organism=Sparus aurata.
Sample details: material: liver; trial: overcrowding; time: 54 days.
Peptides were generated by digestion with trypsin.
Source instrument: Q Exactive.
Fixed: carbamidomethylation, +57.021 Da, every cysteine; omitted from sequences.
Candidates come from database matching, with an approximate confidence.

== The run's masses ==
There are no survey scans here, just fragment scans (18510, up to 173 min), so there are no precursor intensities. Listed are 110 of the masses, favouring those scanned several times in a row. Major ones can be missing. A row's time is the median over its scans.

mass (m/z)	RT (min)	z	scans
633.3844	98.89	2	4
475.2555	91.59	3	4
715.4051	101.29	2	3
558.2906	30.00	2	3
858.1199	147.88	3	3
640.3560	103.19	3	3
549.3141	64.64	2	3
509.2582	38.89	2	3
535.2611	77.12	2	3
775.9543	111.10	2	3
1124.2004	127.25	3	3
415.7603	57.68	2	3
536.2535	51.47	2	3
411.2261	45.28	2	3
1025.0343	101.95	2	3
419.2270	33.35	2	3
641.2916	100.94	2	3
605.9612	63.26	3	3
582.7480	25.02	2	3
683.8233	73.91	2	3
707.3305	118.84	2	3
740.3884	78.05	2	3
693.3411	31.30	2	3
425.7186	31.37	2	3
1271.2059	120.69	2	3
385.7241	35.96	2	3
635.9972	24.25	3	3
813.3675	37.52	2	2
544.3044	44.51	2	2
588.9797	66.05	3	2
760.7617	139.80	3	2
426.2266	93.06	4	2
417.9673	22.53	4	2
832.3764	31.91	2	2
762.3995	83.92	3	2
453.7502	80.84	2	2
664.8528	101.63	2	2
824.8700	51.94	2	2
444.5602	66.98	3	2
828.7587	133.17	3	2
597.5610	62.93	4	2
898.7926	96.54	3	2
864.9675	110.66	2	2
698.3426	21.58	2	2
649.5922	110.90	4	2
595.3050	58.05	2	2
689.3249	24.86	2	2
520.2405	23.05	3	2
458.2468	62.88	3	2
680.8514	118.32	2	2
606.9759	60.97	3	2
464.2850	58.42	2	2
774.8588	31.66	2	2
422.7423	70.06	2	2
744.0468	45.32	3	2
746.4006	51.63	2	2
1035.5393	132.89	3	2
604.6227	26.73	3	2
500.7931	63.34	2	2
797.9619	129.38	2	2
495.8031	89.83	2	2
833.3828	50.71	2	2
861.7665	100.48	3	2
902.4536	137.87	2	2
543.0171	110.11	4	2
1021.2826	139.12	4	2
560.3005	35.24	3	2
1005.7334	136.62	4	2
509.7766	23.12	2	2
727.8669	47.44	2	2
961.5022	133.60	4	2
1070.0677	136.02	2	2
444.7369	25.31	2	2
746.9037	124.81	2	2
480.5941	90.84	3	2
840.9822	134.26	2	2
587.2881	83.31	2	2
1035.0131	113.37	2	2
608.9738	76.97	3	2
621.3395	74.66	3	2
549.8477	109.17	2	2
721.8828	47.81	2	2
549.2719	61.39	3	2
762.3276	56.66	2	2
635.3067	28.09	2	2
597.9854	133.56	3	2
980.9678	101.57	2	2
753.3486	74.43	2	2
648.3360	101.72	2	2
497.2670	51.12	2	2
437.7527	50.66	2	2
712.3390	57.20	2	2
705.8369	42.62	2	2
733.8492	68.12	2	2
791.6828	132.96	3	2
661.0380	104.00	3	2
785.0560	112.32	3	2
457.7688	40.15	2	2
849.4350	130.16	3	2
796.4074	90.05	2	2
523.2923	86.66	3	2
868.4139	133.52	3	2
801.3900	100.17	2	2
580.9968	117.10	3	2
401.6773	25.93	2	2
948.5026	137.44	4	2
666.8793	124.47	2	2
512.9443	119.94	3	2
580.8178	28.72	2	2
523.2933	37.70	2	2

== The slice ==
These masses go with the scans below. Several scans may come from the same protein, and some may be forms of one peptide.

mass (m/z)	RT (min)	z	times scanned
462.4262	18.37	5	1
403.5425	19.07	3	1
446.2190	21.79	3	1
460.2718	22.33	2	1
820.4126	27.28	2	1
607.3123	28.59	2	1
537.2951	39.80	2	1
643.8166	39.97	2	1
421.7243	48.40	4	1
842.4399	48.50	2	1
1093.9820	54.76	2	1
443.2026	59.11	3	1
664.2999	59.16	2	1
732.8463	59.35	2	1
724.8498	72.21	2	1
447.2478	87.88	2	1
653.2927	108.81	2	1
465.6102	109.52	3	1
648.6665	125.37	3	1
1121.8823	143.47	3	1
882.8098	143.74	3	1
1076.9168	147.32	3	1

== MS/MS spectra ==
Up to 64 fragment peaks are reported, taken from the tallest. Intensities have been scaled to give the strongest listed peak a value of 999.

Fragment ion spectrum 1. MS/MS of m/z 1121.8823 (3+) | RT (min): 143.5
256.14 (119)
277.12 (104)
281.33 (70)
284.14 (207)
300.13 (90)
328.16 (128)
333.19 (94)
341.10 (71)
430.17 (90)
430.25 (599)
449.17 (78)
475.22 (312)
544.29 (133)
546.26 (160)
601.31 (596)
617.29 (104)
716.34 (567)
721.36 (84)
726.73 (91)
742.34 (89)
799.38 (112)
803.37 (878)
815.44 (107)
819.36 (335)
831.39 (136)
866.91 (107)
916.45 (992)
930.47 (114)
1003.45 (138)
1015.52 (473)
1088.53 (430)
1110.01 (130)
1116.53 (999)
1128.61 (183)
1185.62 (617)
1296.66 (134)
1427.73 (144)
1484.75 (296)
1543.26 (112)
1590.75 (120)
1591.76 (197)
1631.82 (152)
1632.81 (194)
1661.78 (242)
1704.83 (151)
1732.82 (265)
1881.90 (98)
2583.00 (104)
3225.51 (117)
Candidate: GEDFVDRPSIPTFEAAFGNQGLVLSN[Deamidated]GNPWK, secure
Source protein: Cytochrome P450 2J6-like (LOC115591998, A0A671VYF1)
Peak labels: {"1116.53": "b10", "916.45": "y8", "803.37": "y7", "1185.62": "y11", "430.25": "y3", "601.31": "y5", "716.34": "y6", "1015.52": "y9", "1088.53": "a10", "819.36": "b7", "475.22": "int PTFE", "1484.75": "y14", "1732.82": "b16", "1661.78": "b15", "284.14": "int PW", "1591.76": "b14 isotope", "1632.81": "y15 isotope", "1128.61": "y10", "546.26": "int PTFEA", "1631.82": "y15", "1704.83": "a16", "1427.73": "y13", "1003.45": "b9", "831.39": "b15++", "1296.66": "y12-NH3", "544.29": "y4", "1110.01": "b21-NH3++", "1590.75": "b14", "256.14": "int PW-CO", "866.91": "b16++", "617.29": "int PTFEAA", "277.12": "int FE", "333.19": "y2", "300.13": "int GNQ", "449.17": "b4"}

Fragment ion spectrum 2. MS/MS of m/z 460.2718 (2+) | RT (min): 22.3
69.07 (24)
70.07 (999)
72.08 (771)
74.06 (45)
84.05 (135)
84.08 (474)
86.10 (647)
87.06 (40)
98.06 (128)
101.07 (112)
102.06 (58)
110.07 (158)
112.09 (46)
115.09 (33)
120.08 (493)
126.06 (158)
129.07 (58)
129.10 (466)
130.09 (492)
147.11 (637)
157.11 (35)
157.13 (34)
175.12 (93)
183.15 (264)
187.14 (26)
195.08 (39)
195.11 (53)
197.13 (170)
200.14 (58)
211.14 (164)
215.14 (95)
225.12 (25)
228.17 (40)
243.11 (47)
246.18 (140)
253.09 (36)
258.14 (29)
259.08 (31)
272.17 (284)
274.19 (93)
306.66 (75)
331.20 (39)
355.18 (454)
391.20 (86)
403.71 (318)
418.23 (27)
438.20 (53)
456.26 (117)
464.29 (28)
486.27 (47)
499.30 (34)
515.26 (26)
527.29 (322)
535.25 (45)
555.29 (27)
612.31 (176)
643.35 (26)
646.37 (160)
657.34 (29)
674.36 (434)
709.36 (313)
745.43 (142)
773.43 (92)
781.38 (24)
Candidate: RVAEAFVK, secure
Source protein: Glycerol-3-phosphate dehydrogenase [NAD(+)] (GPD1, A0A671W6R1)
Peak labels: {"72.08": "imm V", "147.11": "y1", "120.08": "imm F", "130.09": "y1-NH3", "84.08": "imm K-NH3", "129.10": "y1-H2O", "674.36": "b6", "527.29": "b5", "646.37": "a6", "745.43": "a7", "246.18": "y2", "84.05": "imm E-H2O", "456.26": "b4", "773.43": "b7", "102.06": "imm E", "112.09": "imm R-NH3", "228.17": "y2-H2O", "499.30": "a5", "657.34": "b6-NH3", "464.29": "y4"}

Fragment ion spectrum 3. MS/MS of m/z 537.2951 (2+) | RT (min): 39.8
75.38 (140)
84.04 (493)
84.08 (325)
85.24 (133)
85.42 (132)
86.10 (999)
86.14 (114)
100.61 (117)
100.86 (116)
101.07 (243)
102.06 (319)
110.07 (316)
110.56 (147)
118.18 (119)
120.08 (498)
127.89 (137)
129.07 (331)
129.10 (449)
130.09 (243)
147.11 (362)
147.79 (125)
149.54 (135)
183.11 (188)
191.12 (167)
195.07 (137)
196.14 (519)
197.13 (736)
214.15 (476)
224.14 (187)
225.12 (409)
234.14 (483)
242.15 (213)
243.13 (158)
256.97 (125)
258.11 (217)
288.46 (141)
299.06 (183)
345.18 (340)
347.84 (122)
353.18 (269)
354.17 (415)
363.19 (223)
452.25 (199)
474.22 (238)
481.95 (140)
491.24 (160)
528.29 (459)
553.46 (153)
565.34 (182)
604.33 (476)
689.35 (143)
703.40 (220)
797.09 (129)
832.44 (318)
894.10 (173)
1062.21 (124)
Candidate: QIEVLQESK, secure
Source protein: Tubulin-specific chaperone A (TBCA, A0A671V0R4)
Peak labels: {"86.10": "imm L/I", "84.04": "imm E-H2O", "234.14": "y2", "214.15": "a2", "604.33": "y5", "528.29": "p-H2O++", "129.10": "y1-H2O", "354.17": "b3-NH3", "225.12": "b2-NH3", "147.11": "y1", "345.18": "y3-H2O", "84.08": "imm K-NH3", "102.06": "imm E", "832.44": "y7", "353.18": "b3-H2O", "130.09": "y1-NH3", "101.07": "a1", "474.22": "y4-NH3", "363.19": "y3", "703.40": "y6", "258.11": "int QE", "242.15": "b2", "452.25": "b4-H2O", "224.14": "b2-H2O", "565.34": "b5-H2O", "491.24": "y4", "243.13": "int IE"}

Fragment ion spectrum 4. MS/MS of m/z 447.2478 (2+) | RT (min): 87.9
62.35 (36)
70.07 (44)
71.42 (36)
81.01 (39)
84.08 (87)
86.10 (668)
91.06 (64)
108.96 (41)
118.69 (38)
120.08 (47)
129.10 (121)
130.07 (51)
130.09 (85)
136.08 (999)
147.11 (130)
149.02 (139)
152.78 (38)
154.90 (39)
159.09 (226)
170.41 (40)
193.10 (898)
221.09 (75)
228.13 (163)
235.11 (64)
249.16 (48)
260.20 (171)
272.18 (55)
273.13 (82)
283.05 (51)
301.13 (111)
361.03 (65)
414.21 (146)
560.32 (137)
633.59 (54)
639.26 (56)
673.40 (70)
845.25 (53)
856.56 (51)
Candidate: GYINWLK, probable
Source protein: Neutral cholesterol ester hydrolase 1 (nceh1a, A0A671WPV2)
Peak labels: {"136.08": "imm Y", "193.10": "a2", "86.10": "imm L/I", "159.09": "imm W", "260.20": "y2", "228.13": "int IN", "414.21": "int INW", "560.32": "y4", "147.11": "y1", "129.10": "y1-H2O", "301.13": "int NW", "84.08": "imm K-NH3", "130.09": "y1-NH3", "273.13": "int NW-CO", "221.09": "b2", "673.40": "y5"}

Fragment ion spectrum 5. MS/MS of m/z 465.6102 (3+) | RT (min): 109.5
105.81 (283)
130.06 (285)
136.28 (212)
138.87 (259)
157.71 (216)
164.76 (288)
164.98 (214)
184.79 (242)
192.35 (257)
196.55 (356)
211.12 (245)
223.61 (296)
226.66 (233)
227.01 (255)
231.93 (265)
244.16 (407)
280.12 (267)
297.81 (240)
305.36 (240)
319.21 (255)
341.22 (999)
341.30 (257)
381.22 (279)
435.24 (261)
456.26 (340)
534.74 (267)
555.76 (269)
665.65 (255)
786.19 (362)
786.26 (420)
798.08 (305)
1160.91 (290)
Candidate: ARLDWSVLLPPK, probable
Source protein: Neutral cholesterol ester hydrolase 1 (nceh1a, A0A671WPV2)
Peak labels: {"341.22": "y3", "244.16": "y2", "456.26": "b4", "211.12": "b2-NH3"}

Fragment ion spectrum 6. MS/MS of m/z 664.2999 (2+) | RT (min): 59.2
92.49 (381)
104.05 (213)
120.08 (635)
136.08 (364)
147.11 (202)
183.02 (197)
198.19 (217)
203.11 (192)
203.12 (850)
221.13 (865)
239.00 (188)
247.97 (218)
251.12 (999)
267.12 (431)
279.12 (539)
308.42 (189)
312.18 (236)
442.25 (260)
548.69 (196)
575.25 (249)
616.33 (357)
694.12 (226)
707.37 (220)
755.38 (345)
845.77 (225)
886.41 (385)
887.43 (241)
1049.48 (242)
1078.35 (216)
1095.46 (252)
Candidate: FMYMTNDLHR, probable
Source protein: Glutathione S-transferase kappa (gstk1, A0A671WAQ9)
Peak labels: {"251.12": "a2", "120.08": "imm F", "279.12": "b2", "886.41": "y7", "136.08": "imm Y", "755.38": "y6", "1049.48": "y8", "312.18": "y2", "104.05": "imm M"}

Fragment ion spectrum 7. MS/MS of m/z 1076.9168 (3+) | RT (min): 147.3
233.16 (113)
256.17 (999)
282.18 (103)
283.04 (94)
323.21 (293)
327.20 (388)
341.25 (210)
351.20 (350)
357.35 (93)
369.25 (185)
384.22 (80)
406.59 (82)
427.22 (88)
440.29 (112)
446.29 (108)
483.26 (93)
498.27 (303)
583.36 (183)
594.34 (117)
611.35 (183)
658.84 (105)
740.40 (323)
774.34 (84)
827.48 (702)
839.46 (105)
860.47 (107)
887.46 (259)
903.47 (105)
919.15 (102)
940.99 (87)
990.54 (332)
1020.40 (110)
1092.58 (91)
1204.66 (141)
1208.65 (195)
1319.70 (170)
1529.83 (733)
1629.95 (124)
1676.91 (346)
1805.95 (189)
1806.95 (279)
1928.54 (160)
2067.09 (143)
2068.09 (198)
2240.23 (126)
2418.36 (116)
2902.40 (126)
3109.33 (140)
Candidate: ALAIAQSGTPGPVFIEFPIDTLYPFHLVSK, probable
Source protein: 2-hydroxyacyl-CoA lyase 2 (ILVBL, A0A671VCM6)
Peak labels: {"256.17": "b3", "1529.83": "y13", "827.48": "y7", "351.20": "int PGPV", "1676.91": "y14", "990.54": "y8", "498.27": "int PGPVF", "1806.95": "y15 isotope", "341.25": "a4", "1208.65": "y21++", "1805.95": "y15", "369.25": "b4", "583.36": "y5", "611.35": "int PGPVFI", "1319.70": "y11", "1204.66": "y10", "594.34": "int PFHLV", "440.29": "b5", "446.29": "y4", "903.47": "y15++", "427.22": "int PIDT", "384.22": "int AIAQ"}

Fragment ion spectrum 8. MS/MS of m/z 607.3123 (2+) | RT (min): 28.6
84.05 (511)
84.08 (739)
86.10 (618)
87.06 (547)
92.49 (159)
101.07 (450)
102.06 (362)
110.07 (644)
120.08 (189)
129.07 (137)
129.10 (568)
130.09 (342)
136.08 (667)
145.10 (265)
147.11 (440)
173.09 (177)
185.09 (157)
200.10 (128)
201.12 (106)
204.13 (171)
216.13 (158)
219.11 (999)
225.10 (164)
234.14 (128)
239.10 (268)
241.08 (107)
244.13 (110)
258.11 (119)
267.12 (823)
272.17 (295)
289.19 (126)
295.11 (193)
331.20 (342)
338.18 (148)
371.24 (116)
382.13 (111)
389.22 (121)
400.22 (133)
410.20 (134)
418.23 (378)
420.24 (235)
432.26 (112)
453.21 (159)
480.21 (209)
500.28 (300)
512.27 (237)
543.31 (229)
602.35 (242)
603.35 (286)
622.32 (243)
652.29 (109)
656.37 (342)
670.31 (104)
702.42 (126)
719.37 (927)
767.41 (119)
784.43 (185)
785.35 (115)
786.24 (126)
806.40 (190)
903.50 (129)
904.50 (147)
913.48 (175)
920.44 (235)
Candidate: TAQEQGVEVPR, probable
Source protein: Sestrin 2 (SESN2, A0A671UCS2)
Peak labels: {"84.05": "imm E-H2O", "101.07": "imm Q", "102.06": "imm E", "656.37": "y6", "500.28": "y4", "272.17": "y2", "145.10": "a2", "512.27": "y9-H2O++", "784.43": "y7", "173.09": "b2", "913.48": "y8", "767.41": "y7-NH3", "371.24": "y3"}

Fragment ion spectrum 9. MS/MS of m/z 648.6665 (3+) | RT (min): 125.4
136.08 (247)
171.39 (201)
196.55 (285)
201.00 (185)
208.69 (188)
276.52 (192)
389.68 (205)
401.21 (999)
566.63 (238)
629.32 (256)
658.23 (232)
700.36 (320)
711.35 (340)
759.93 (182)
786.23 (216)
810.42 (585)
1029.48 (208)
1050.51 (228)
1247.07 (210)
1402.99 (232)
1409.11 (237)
Candidate: HFLSPEVLASYAIDPER, probable
Source protein: Neutral cholesterol ester hydrolase 1 (nceh1a, A0A671WPV2)
Peak labels: {"401.21": "y3", "810.42": "b7", "711.35": "b6", "700.36": "y6", "629.32": "y5", "136.08": "imm Y"}

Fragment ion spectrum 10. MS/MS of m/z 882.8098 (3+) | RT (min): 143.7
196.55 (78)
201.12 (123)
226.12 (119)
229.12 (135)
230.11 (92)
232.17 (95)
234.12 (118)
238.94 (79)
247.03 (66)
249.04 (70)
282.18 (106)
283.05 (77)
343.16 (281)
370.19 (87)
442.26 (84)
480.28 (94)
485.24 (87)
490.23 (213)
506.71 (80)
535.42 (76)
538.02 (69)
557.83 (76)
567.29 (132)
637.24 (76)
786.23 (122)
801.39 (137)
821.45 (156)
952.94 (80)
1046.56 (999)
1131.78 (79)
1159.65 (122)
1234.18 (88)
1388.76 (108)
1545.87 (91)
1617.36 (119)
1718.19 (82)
Candidate: DLNFVTISSPLATQIPQAAGAAYAVK, probable
Source protein: 2-oxoisovalerate dehydrogenase subunit alpha (BCKDHA, A0A671XLX9)
Peak labels: {"1046.56": "y11", "343.16": "b3", "490.23": "b4", "821.45": "y9", "229.12": "b2", "201.12": "a2", "1159.65": "y12", "226.12": "int PQ", "1388.76": "y14", "282.18": "int PLA", "480.28": "y4", "230.11": "int TQ"}

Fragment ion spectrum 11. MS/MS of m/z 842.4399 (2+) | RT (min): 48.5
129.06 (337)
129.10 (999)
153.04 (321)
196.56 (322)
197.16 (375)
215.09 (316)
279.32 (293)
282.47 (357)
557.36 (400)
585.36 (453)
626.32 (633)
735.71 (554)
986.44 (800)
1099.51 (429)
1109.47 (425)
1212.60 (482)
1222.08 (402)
Candidate: KLTEIINMDHENVK, probable
Source protein: Glycerol-3-phosphate dehydrogenase [NAD(+)] (GPD1, A0A671W6R1)
Peak labels: {"129.10": "y1-H2O", "986.44": "y8", "626.32": "y5", "1212.60": "y10", "585.36": "b5", "1099.51": "y9", "557.36": "a5"}

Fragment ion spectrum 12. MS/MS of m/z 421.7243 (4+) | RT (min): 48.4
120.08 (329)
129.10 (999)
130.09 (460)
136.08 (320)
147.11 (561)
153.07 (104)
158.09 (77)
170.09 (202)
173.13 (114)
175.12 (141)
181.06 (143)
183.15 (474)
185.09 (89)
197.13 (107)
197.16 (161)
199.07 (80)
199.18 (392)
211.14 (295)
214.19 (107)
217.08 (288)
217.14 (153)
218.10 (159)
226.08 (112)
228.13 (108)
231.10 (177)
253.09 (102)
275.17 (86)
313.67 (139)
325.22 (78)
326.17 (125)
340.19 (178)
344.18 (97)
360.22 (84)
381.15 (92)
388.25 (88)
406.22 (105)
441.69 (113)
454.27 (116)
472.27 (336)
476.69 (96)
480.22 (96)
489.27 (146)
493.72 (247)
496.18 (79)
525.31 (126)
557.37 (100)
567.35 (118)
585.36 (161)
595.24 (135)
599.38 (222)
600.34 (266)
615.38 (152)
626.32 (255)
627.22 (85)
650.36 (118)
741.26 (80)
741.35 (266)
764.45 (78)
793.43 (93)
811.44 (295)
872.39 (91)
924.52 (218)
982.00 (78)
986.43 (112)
Same neutral mass as scan 11, at another charge and at about the same time. Recurring here: scan 11's b5, y5 and y8.
Candidate: KLTEIINMDHENVK, secure
Source protein: Glycerol-3-phosphate dehydrogenase [NAD(+)] (GPD1, A0A671W6R1)
Peak labels: {"129.10": "y1-H2O", "147.11": "y1", "130.09": "y1-NH3", "472.27": "b4", "741.35": "y6", "626.32": "y5", "493.72": "y8++", "585.36": "b5", "489.27": "y4", "313.67": "y5++", "326.17": "int LTE-H2O", "567.35": "b5-H2O", "454.27": "b4-H2O", "986.43": "y8", "214.19": "a2", "557.37": "a5", "344.18": "int LTE", "480.22": "int HENV", "381.15": "int HEN", "872.39": "y7", "360.22": "y3", "496.18": "int DHEN", "325.22": "b3-H2O"}

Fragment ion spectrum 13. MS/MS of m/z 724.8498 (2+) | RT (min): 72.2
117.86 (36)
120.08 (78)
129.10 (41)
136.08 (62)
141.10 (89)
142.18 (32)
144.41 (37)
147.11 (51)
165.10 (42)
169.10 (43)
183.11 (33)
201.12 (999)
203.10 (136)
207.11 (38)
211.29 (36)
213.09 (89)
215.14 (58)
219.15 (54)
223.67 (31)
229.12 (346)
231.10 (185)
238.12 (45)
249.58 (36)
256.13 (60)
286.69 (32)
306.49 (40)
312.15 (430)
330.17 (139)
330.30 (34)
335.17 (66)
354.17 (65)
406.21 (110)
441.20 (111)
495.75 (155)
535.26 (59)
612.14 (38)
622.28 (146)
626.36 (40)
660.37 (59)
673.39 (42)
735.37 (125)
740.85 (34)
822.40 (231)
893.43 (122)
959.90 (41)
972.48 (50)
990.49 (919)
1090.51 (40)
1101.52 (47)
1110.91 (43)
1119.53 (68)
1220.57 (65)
Candidate: DITEPASLSEAGMK, secure
Source protein: Glutathione S-transferase kappa (gstk1, A0A671WAQ9)
Peak labels: {"201.12": "a2", "990.49": "y10", "312.15": "b3-H2O", "229.12": "b2", "822.40": "y8", "231.10": "int TE", "495.75": "y10++", "622.28": "y6", "330.17": "b3", "203.10": "int TE-CO", "735.37": "y7", "893.43": "y9", "441.20": "b4-H2O", "406.21": "y4", "213.09": "int TE-H2O", "141.10": "int PA-CO", "1119.53": "y11", "335.17": "y3", "1220.57": "y12", "256.13": "int PAS", "535.26": "y5", "215.14": "int IT", "147.11": "y1", "972.48": "y10-H2O", "1101.52": "y11-H2O", "238.12": "int PAS-H2O", "169.10": "int PA", "129.10": "y1-H2O"}

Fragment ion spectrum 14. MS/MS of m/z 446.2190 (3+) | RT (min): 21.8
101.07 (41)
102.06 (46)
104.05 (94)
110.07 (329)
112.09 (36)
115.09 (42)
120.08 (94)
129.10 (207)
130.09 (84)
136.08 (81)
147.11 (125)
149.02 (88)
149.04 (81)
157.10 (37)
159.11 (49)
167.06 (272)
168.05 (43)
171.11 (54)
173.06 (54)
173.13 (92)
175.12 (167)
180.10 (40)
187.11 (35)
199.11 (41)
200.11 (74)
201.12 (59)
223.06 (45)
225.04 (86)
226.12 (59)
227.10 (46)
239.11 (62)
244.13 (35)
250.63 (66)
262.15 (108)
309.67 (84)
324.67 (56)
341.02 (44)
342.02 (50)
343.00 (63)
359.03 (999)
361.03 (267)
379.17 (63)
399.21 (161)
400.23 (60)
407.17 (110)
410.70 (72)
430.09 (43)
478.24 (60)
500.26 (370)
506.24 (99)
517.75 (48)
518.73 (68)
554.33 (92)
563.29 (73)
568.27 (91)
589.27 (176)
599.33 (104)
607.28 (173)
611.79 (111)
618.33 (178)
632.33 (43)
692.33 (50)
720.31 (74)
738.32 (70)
Candidate: [Gln->pyro-Glu]-QGTHVTMVTHSR, secure
Source protein: Pyruvate dehydrogenase E1 component subunit beta (PDHB, A0A671XX00)
Peak labels: {"500.26": "y4", "110.07": "imm H", "589.27": "b6-H2O", "607.28": "b6", "175.12": "y1", "399.21": "y3", "407.17": "b4", "262.15": "y2", "599.33": "y5", "506.24": "b5", "104.05": "imm M", "720.31": "b7-H2O", "200.11": "y3++", "738.32": "b7", "250.63": "y4++", "379.17": "a4", "478.24": "a5", "101.07": "imm Q", "112.09": "imm R-NH3"}

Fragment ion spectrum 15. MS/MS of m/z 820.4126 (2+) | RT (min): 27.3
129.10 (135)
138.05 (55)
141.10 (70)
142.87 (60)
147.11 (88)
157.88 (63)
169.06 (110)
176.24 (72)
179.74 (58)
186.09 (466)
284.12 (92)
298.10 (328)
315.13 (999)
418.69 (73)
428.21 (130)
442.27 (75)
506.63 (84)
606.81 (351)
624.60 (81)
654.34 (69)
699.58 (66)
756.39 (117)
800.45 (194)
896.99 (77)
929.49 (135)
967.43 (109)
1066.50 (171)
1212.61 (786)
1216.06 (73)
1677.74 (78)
Candidate: ANEIPADEPAKEEVK, probable
Source protein: Thioredoxin domain-containing protein 5 (TXNDC5, A0A671VP65)
Peak labels: {"315.13": "b3", "1212.61": "y11", "186.09": "b2", "606.81": "y11++", "298.10": "b3-NH3", "800.45": "y7", "929.49": "y8", "129.10": "y1-H2O", "428.21": "b4", "169.06": "b2-NH3", "284.12": "int PAD", "147.11": "y1", "654.34": "y12-H2O++"}

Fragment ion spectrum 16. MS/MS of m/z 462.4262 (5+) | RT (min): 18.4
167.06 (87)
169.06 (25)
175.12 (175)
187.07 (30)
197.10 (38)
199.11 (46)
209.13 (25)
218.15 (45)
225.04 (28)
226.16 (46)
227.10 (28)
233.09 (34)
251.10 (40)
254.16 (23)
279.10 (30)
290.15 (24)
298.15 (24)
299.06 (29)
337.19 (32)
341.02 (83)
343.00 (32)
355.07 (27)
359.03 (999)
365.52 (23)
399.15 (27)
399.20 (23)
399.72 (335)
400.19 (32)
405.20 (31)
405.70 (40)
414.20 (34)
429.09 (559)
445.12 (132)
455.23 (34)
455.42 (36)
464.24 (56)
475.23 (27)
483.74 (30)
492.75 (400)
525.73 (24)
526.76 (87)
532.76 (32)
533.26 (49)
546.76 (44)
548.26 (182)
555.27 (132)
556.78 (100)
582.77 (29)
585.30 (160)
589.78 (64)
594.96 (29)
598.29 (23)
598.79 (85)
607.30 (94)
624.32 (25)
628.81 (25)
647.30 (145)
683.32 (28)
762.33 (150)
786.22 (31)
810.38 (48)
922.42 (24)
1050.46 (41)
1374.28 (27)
Candidate: KPEGDGSRPQGSQGEGRPPTDR, secure
Source protein: SERPINE1 mRNA binding protein 1a (SERBP1, A0A671W122)
Peak labels: {"492.75": "y9++", "399.72": "y7++", "548.26": "y10-NH3++", "175.12": "y1", "585.30": "y5", "555.27": "b11++", "556.78": "y10++", "526.76": "b10++", "598.79": "b12++", "589.78": "b12-H2O++", "464.24": "y8++", "810.38": "b8-NH3", "226.16": "b2", "546.76": "b11-NH3++", "414.20": "b8++", "455.23": "y8-H2O++", "400.19": "int GEGR", "337.19": "b3-H2O", "405.20": "b8-H2O++", "483.74": "y9-H2O++", "399.15": "int PEGD", "628.81": "y12++", "209.13": "b2-NH3", "290.15": "y2"}

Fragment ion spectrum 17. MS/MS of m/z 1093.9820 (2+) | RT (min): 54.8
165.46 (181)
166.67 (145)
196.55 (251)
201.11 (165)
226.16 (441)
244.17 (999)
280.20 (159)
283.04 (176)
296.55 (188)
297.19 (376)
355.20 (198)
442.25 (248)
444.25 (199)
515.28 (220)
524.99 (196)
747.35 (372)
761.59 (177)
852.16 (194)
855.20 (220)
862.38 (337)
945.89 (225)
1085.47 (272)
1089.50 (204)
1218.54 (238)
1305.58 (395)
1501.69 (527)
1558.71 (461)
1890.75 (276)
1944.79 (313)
Candidate: KPAPEEEMDDCDAALAAEPK, probable
Source protein: Eukaryotic translation elongation factor 1 gamma (EEF1G, A0A671VRJ6)
Peak labels: {"244.17": "y2", "226.16": "b2", "297.19": "b3", "1944.79": "y18-NH3", "1890.75": "y17", "1085.47": "p-NH3++", "945.89": "y17++", "515.28": "y5", "444.25": "y4", "355.20": "y3-H2O"}

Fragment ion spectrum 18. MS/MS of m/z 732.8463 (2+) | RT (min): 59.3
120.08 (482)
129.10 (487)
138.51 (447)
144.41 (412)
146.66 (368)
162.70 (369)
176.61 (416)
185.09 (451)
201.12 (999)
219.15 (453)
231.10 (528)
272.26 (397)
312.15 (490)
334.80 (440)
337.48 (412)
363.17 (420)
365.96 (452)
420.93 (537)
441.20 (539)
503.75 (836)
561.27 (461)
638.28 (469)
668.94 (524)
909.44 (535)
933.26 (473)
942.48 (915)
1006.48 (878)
Against scan 13, the neutral mass is about 15.99 Da heavier. Shifted by that mass, divided by the ion's charge: that scan's y6 to 638.28, y9 to 909.44, y10 to 1006.48, y10++ to 503.75.
Candidate: DITEPASLSEAGM[Oxidation]K, uncertain
Source protein: Glutathione S-transferase kappa (gstk1, A0A671WAQ9), if the peptide is right
Peak labels: {"201.12": "a2", "1006.48": "y10", "503.75": "y10++", "441.20": "b4-H2O", "909.44": "y9", "312.15": "b3-H2O", "129.10": "y1-H2O", "638.28": "y6"}

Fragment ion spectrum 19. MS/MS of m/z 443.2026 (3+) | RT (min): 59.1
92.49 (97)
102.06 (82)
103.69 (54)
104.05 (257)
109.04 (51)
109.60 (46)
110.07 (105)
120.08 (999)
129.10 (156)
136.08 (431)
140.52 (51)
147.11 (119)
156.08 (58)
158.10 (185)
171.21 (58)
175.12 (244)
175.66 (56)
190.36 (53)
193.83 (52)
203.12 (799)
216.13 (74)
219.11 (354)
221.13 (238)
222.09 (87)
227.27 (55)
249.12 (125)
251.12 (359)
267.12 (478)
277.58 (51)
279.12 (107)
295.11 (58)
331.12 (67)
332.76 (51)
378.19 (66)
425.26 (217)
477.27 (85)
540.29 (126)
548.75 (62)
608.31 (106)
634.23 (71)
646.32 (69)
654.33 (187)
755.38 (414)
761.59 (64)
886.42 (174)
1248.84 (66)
The same neutral mass as scan 6, in a different charge state and at about the same time. Recurring here: scan 6's b2, y6 and y7.
Candidate: FMYMTNDLHR, secure
Source protein: Glutathione S-transferase kappa (gstk1, A0A671WAQ9)
Peak labels: {"120.08": "imm F", "267.12": "int MY-CO", "136.08": "imm Y", "755.38": "y6", "251.12": "a2", "104.05": "imm M", "175.12": "y1", "425.26": "y3", "654.33": "y5", "886.42": "y7", "540.29": "y4", "279.12": "b2", "110.07": "imm H", "331.12": "int TND", "378.19": "y6++", "295.11": "int MY"}

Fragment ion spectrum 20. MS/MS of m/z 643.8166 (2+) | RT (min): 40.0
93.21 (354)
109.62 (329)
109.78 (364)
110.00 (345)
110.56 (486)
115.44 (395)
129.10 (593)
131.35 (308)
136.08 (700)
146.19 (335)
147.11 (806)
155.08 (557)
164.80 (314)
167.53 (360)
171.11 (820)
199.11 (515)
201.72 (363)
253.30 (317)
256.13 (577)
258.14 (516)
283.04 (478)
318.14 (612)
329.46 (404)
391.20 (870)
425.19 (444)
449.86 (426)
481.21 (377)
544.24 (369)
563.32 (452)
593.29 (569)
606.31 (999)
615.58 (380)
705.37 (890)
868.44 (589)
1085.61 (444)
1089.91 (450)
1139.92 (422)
Candidate: TPGYYVTSAAEK, secure
Source protein: Cordon-bleu WH2 repeat protein like 1 (COBLL1, A0A671XJD6)
Peak labels: {"606.31": "y6", "705.37": "y7", "171.11": "a2", "147.11": "y1", "136.08": "imm Y", "318.14": "int PGY", "129.10": "y1-H2O", "868.44": "y8", "256.13": "b3", "593.29": "y11++", "258.14": "y2-H2O", "199.11": "b2", "481.21": "int PGYY"}

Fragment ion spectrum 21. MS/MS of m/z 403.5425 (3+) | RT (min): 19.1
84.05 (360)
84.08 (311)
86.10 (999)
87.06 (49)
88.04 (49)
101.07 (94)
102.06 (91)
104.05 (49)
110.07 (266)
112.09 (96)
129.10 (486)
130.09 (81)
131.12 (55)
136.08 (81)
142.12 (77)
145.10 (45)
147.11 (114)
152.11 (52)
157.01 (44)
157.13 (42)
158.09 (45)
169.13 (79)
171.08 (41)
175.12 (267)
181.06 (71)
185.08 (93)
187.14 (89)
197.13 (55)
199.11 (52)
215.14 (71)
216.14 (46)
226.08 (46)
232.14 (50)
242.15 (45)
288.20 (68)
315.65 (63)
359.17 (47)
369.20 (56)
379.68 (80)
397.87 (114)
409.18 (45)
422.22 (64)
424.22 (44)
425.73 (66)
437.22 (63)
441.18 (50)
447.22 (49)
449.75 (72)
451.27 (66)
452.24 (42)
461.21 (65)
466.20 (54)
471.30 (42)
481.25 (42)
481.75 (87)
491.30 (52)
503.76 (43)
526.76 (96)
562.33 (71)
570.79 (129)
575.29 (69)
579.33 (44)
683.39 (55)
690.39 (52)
Candidate: RSDRDQYIR, secure
Source protein: Metalloendopeptidase (LOC115586110, A0A671XG76)
Peak labels: {"86.10": "imm L/I", "84.05": "imm Q-NH3", "175.12": "y1", "397.87": "p-NH3+++", "526.76": "y8++", "112.09": "imm R-NH3", "101.07": "imm Q", "136.08": "imm Y", "379.68": "b6++", "288.20": "y2", "451.27": "y3", "425.73": "y6++", "461.21": "b7++", "315.65": "b5++", "88.04": "imm D", "359.17": "b3", "158.09": "y1-NH3", "579.33": "y4"}

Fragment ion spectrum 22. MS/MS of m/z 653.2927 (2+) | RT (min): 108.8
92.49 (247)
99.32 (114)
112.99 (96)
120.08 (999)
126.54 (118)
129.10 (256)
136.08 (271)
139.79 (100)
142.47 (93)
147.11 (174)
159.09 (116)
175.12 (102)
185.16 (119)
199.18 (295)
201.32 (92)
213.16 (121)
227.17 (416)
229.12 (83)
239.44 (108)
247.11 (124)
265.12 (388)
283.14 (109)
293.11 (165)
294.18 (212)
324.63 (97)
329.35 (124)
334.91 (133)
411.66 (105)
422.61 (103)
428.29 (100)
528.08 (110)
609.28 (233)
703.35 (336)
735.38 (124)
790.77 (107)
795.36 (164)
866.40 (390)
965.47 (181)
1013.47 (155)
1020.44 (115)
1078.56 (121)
Candidate: EYFAWEGEFK, secure
Source protein: Eukaryotic translation elongation factor 1 gamma (EEF1G, A0A671VRJ6)
Peak labels: {"120.08": "imm F", "866.40": "y7", "265.12": "a2", "136.08": "imm Y", "129.10": "y1-H2O", "609.28": "y5", "294.18": "y2", "147.11": "y1", "293.11": "b2", "795.36": "y6", "1013.47": "y8", "159.09": "imm W"}

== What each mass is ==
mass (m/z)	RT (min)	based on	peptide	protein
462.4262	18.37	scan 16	KPEGDGSRPQGSQGEGRPPTDR	SERBP1
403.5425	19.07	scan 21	RSDRDQYIR	Metalloendopeptidase (A0A671XG76)
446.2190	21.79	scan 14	[Gln->pyro-Glu]-QGTHVTMVTHSR	PDHB
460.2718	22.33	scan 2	RVAEAFVK	GPD1
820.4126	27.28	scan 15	ANEIPADEPAKEEVK	TXNDC5
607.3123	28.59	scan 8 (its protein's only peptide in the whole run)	TAQEQGVEVPR	SESN2 (rests on one peptide)
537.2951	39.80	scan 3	QIEVLQESK	TBCA
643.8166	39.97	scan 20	TPGYYVTSAAEK	COBLL1
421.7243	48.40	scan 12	KLTEIINMDHENVK	GPD1
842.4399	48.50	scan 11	KLTEIINMDHENVK	GPD1
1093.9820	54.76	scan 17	KPAPEEEMDDCDAALAAEPK	EEF1G
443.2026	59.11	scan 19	FMYMTNDLHR	gstk1
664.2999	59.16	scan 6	FMYMTNDLHR	gstk1
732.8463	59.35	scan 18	DITEPASLSEAGM[Oxidation]K (uncertain)	gstk1, if the peptide is right
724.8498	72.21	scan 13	DITEPASLSEAGMK	gstk1
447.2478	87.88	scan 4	GYINWLK	nceh1a
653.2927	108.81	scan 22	EYFAWEGEFK	EEF1G
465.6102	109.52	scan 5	ARLDWSVLLPPK	nceh1a
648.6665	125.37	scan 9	HFLSPEVLASYAIDPER	nceh1a
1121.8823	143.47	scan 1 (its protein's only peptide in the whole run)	GEDFVDRPSIPTFEAAFGNQGLVLSN[Deamidated]GNPWK	Cytochrome P450 2J6-like (A0A671VYF1) (rests on one peptide)
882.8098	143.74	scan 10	DLNFVTISSPLATQIPQAAGAAYAVK	BCKDHA
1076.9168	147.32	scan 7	ALAIAQSGTPGPVFIEFPIDTLYPFHLVSK	ILVBL

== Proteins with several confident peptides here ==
- Scans 2, 11 and 12: 2 peptides of Glycerol-3-phosphate dehydrogenase [NAD(+)] (GPD1, A0A671W6R1). These scans cover residues 50-63 and 274-281 of its 351 residues.
- Scans 4, 5 and 9: 3 peptides of Neutral cholesterol ester hydrolase 1 (nceh1a, A0A671WPV2). These scans cover residues 178-194, 291-302 and 406-412 of its 415 residues.
- Scans 6, 13 and 19: 2 peptides of Glutathione S-transferase kappa (gstk1, A0A671WAQ9). These scans cover residues 62-71 and 133-146 of its 227 residues. Scan 18 may belong here too.
- Scans 17 and 22: 2 peptides of Eukaryotic translation elongation factor 1 gamma (EEF1G, A0A671VRJ6). These scans cover residues 256-275 and 415-424 of its 429 residues.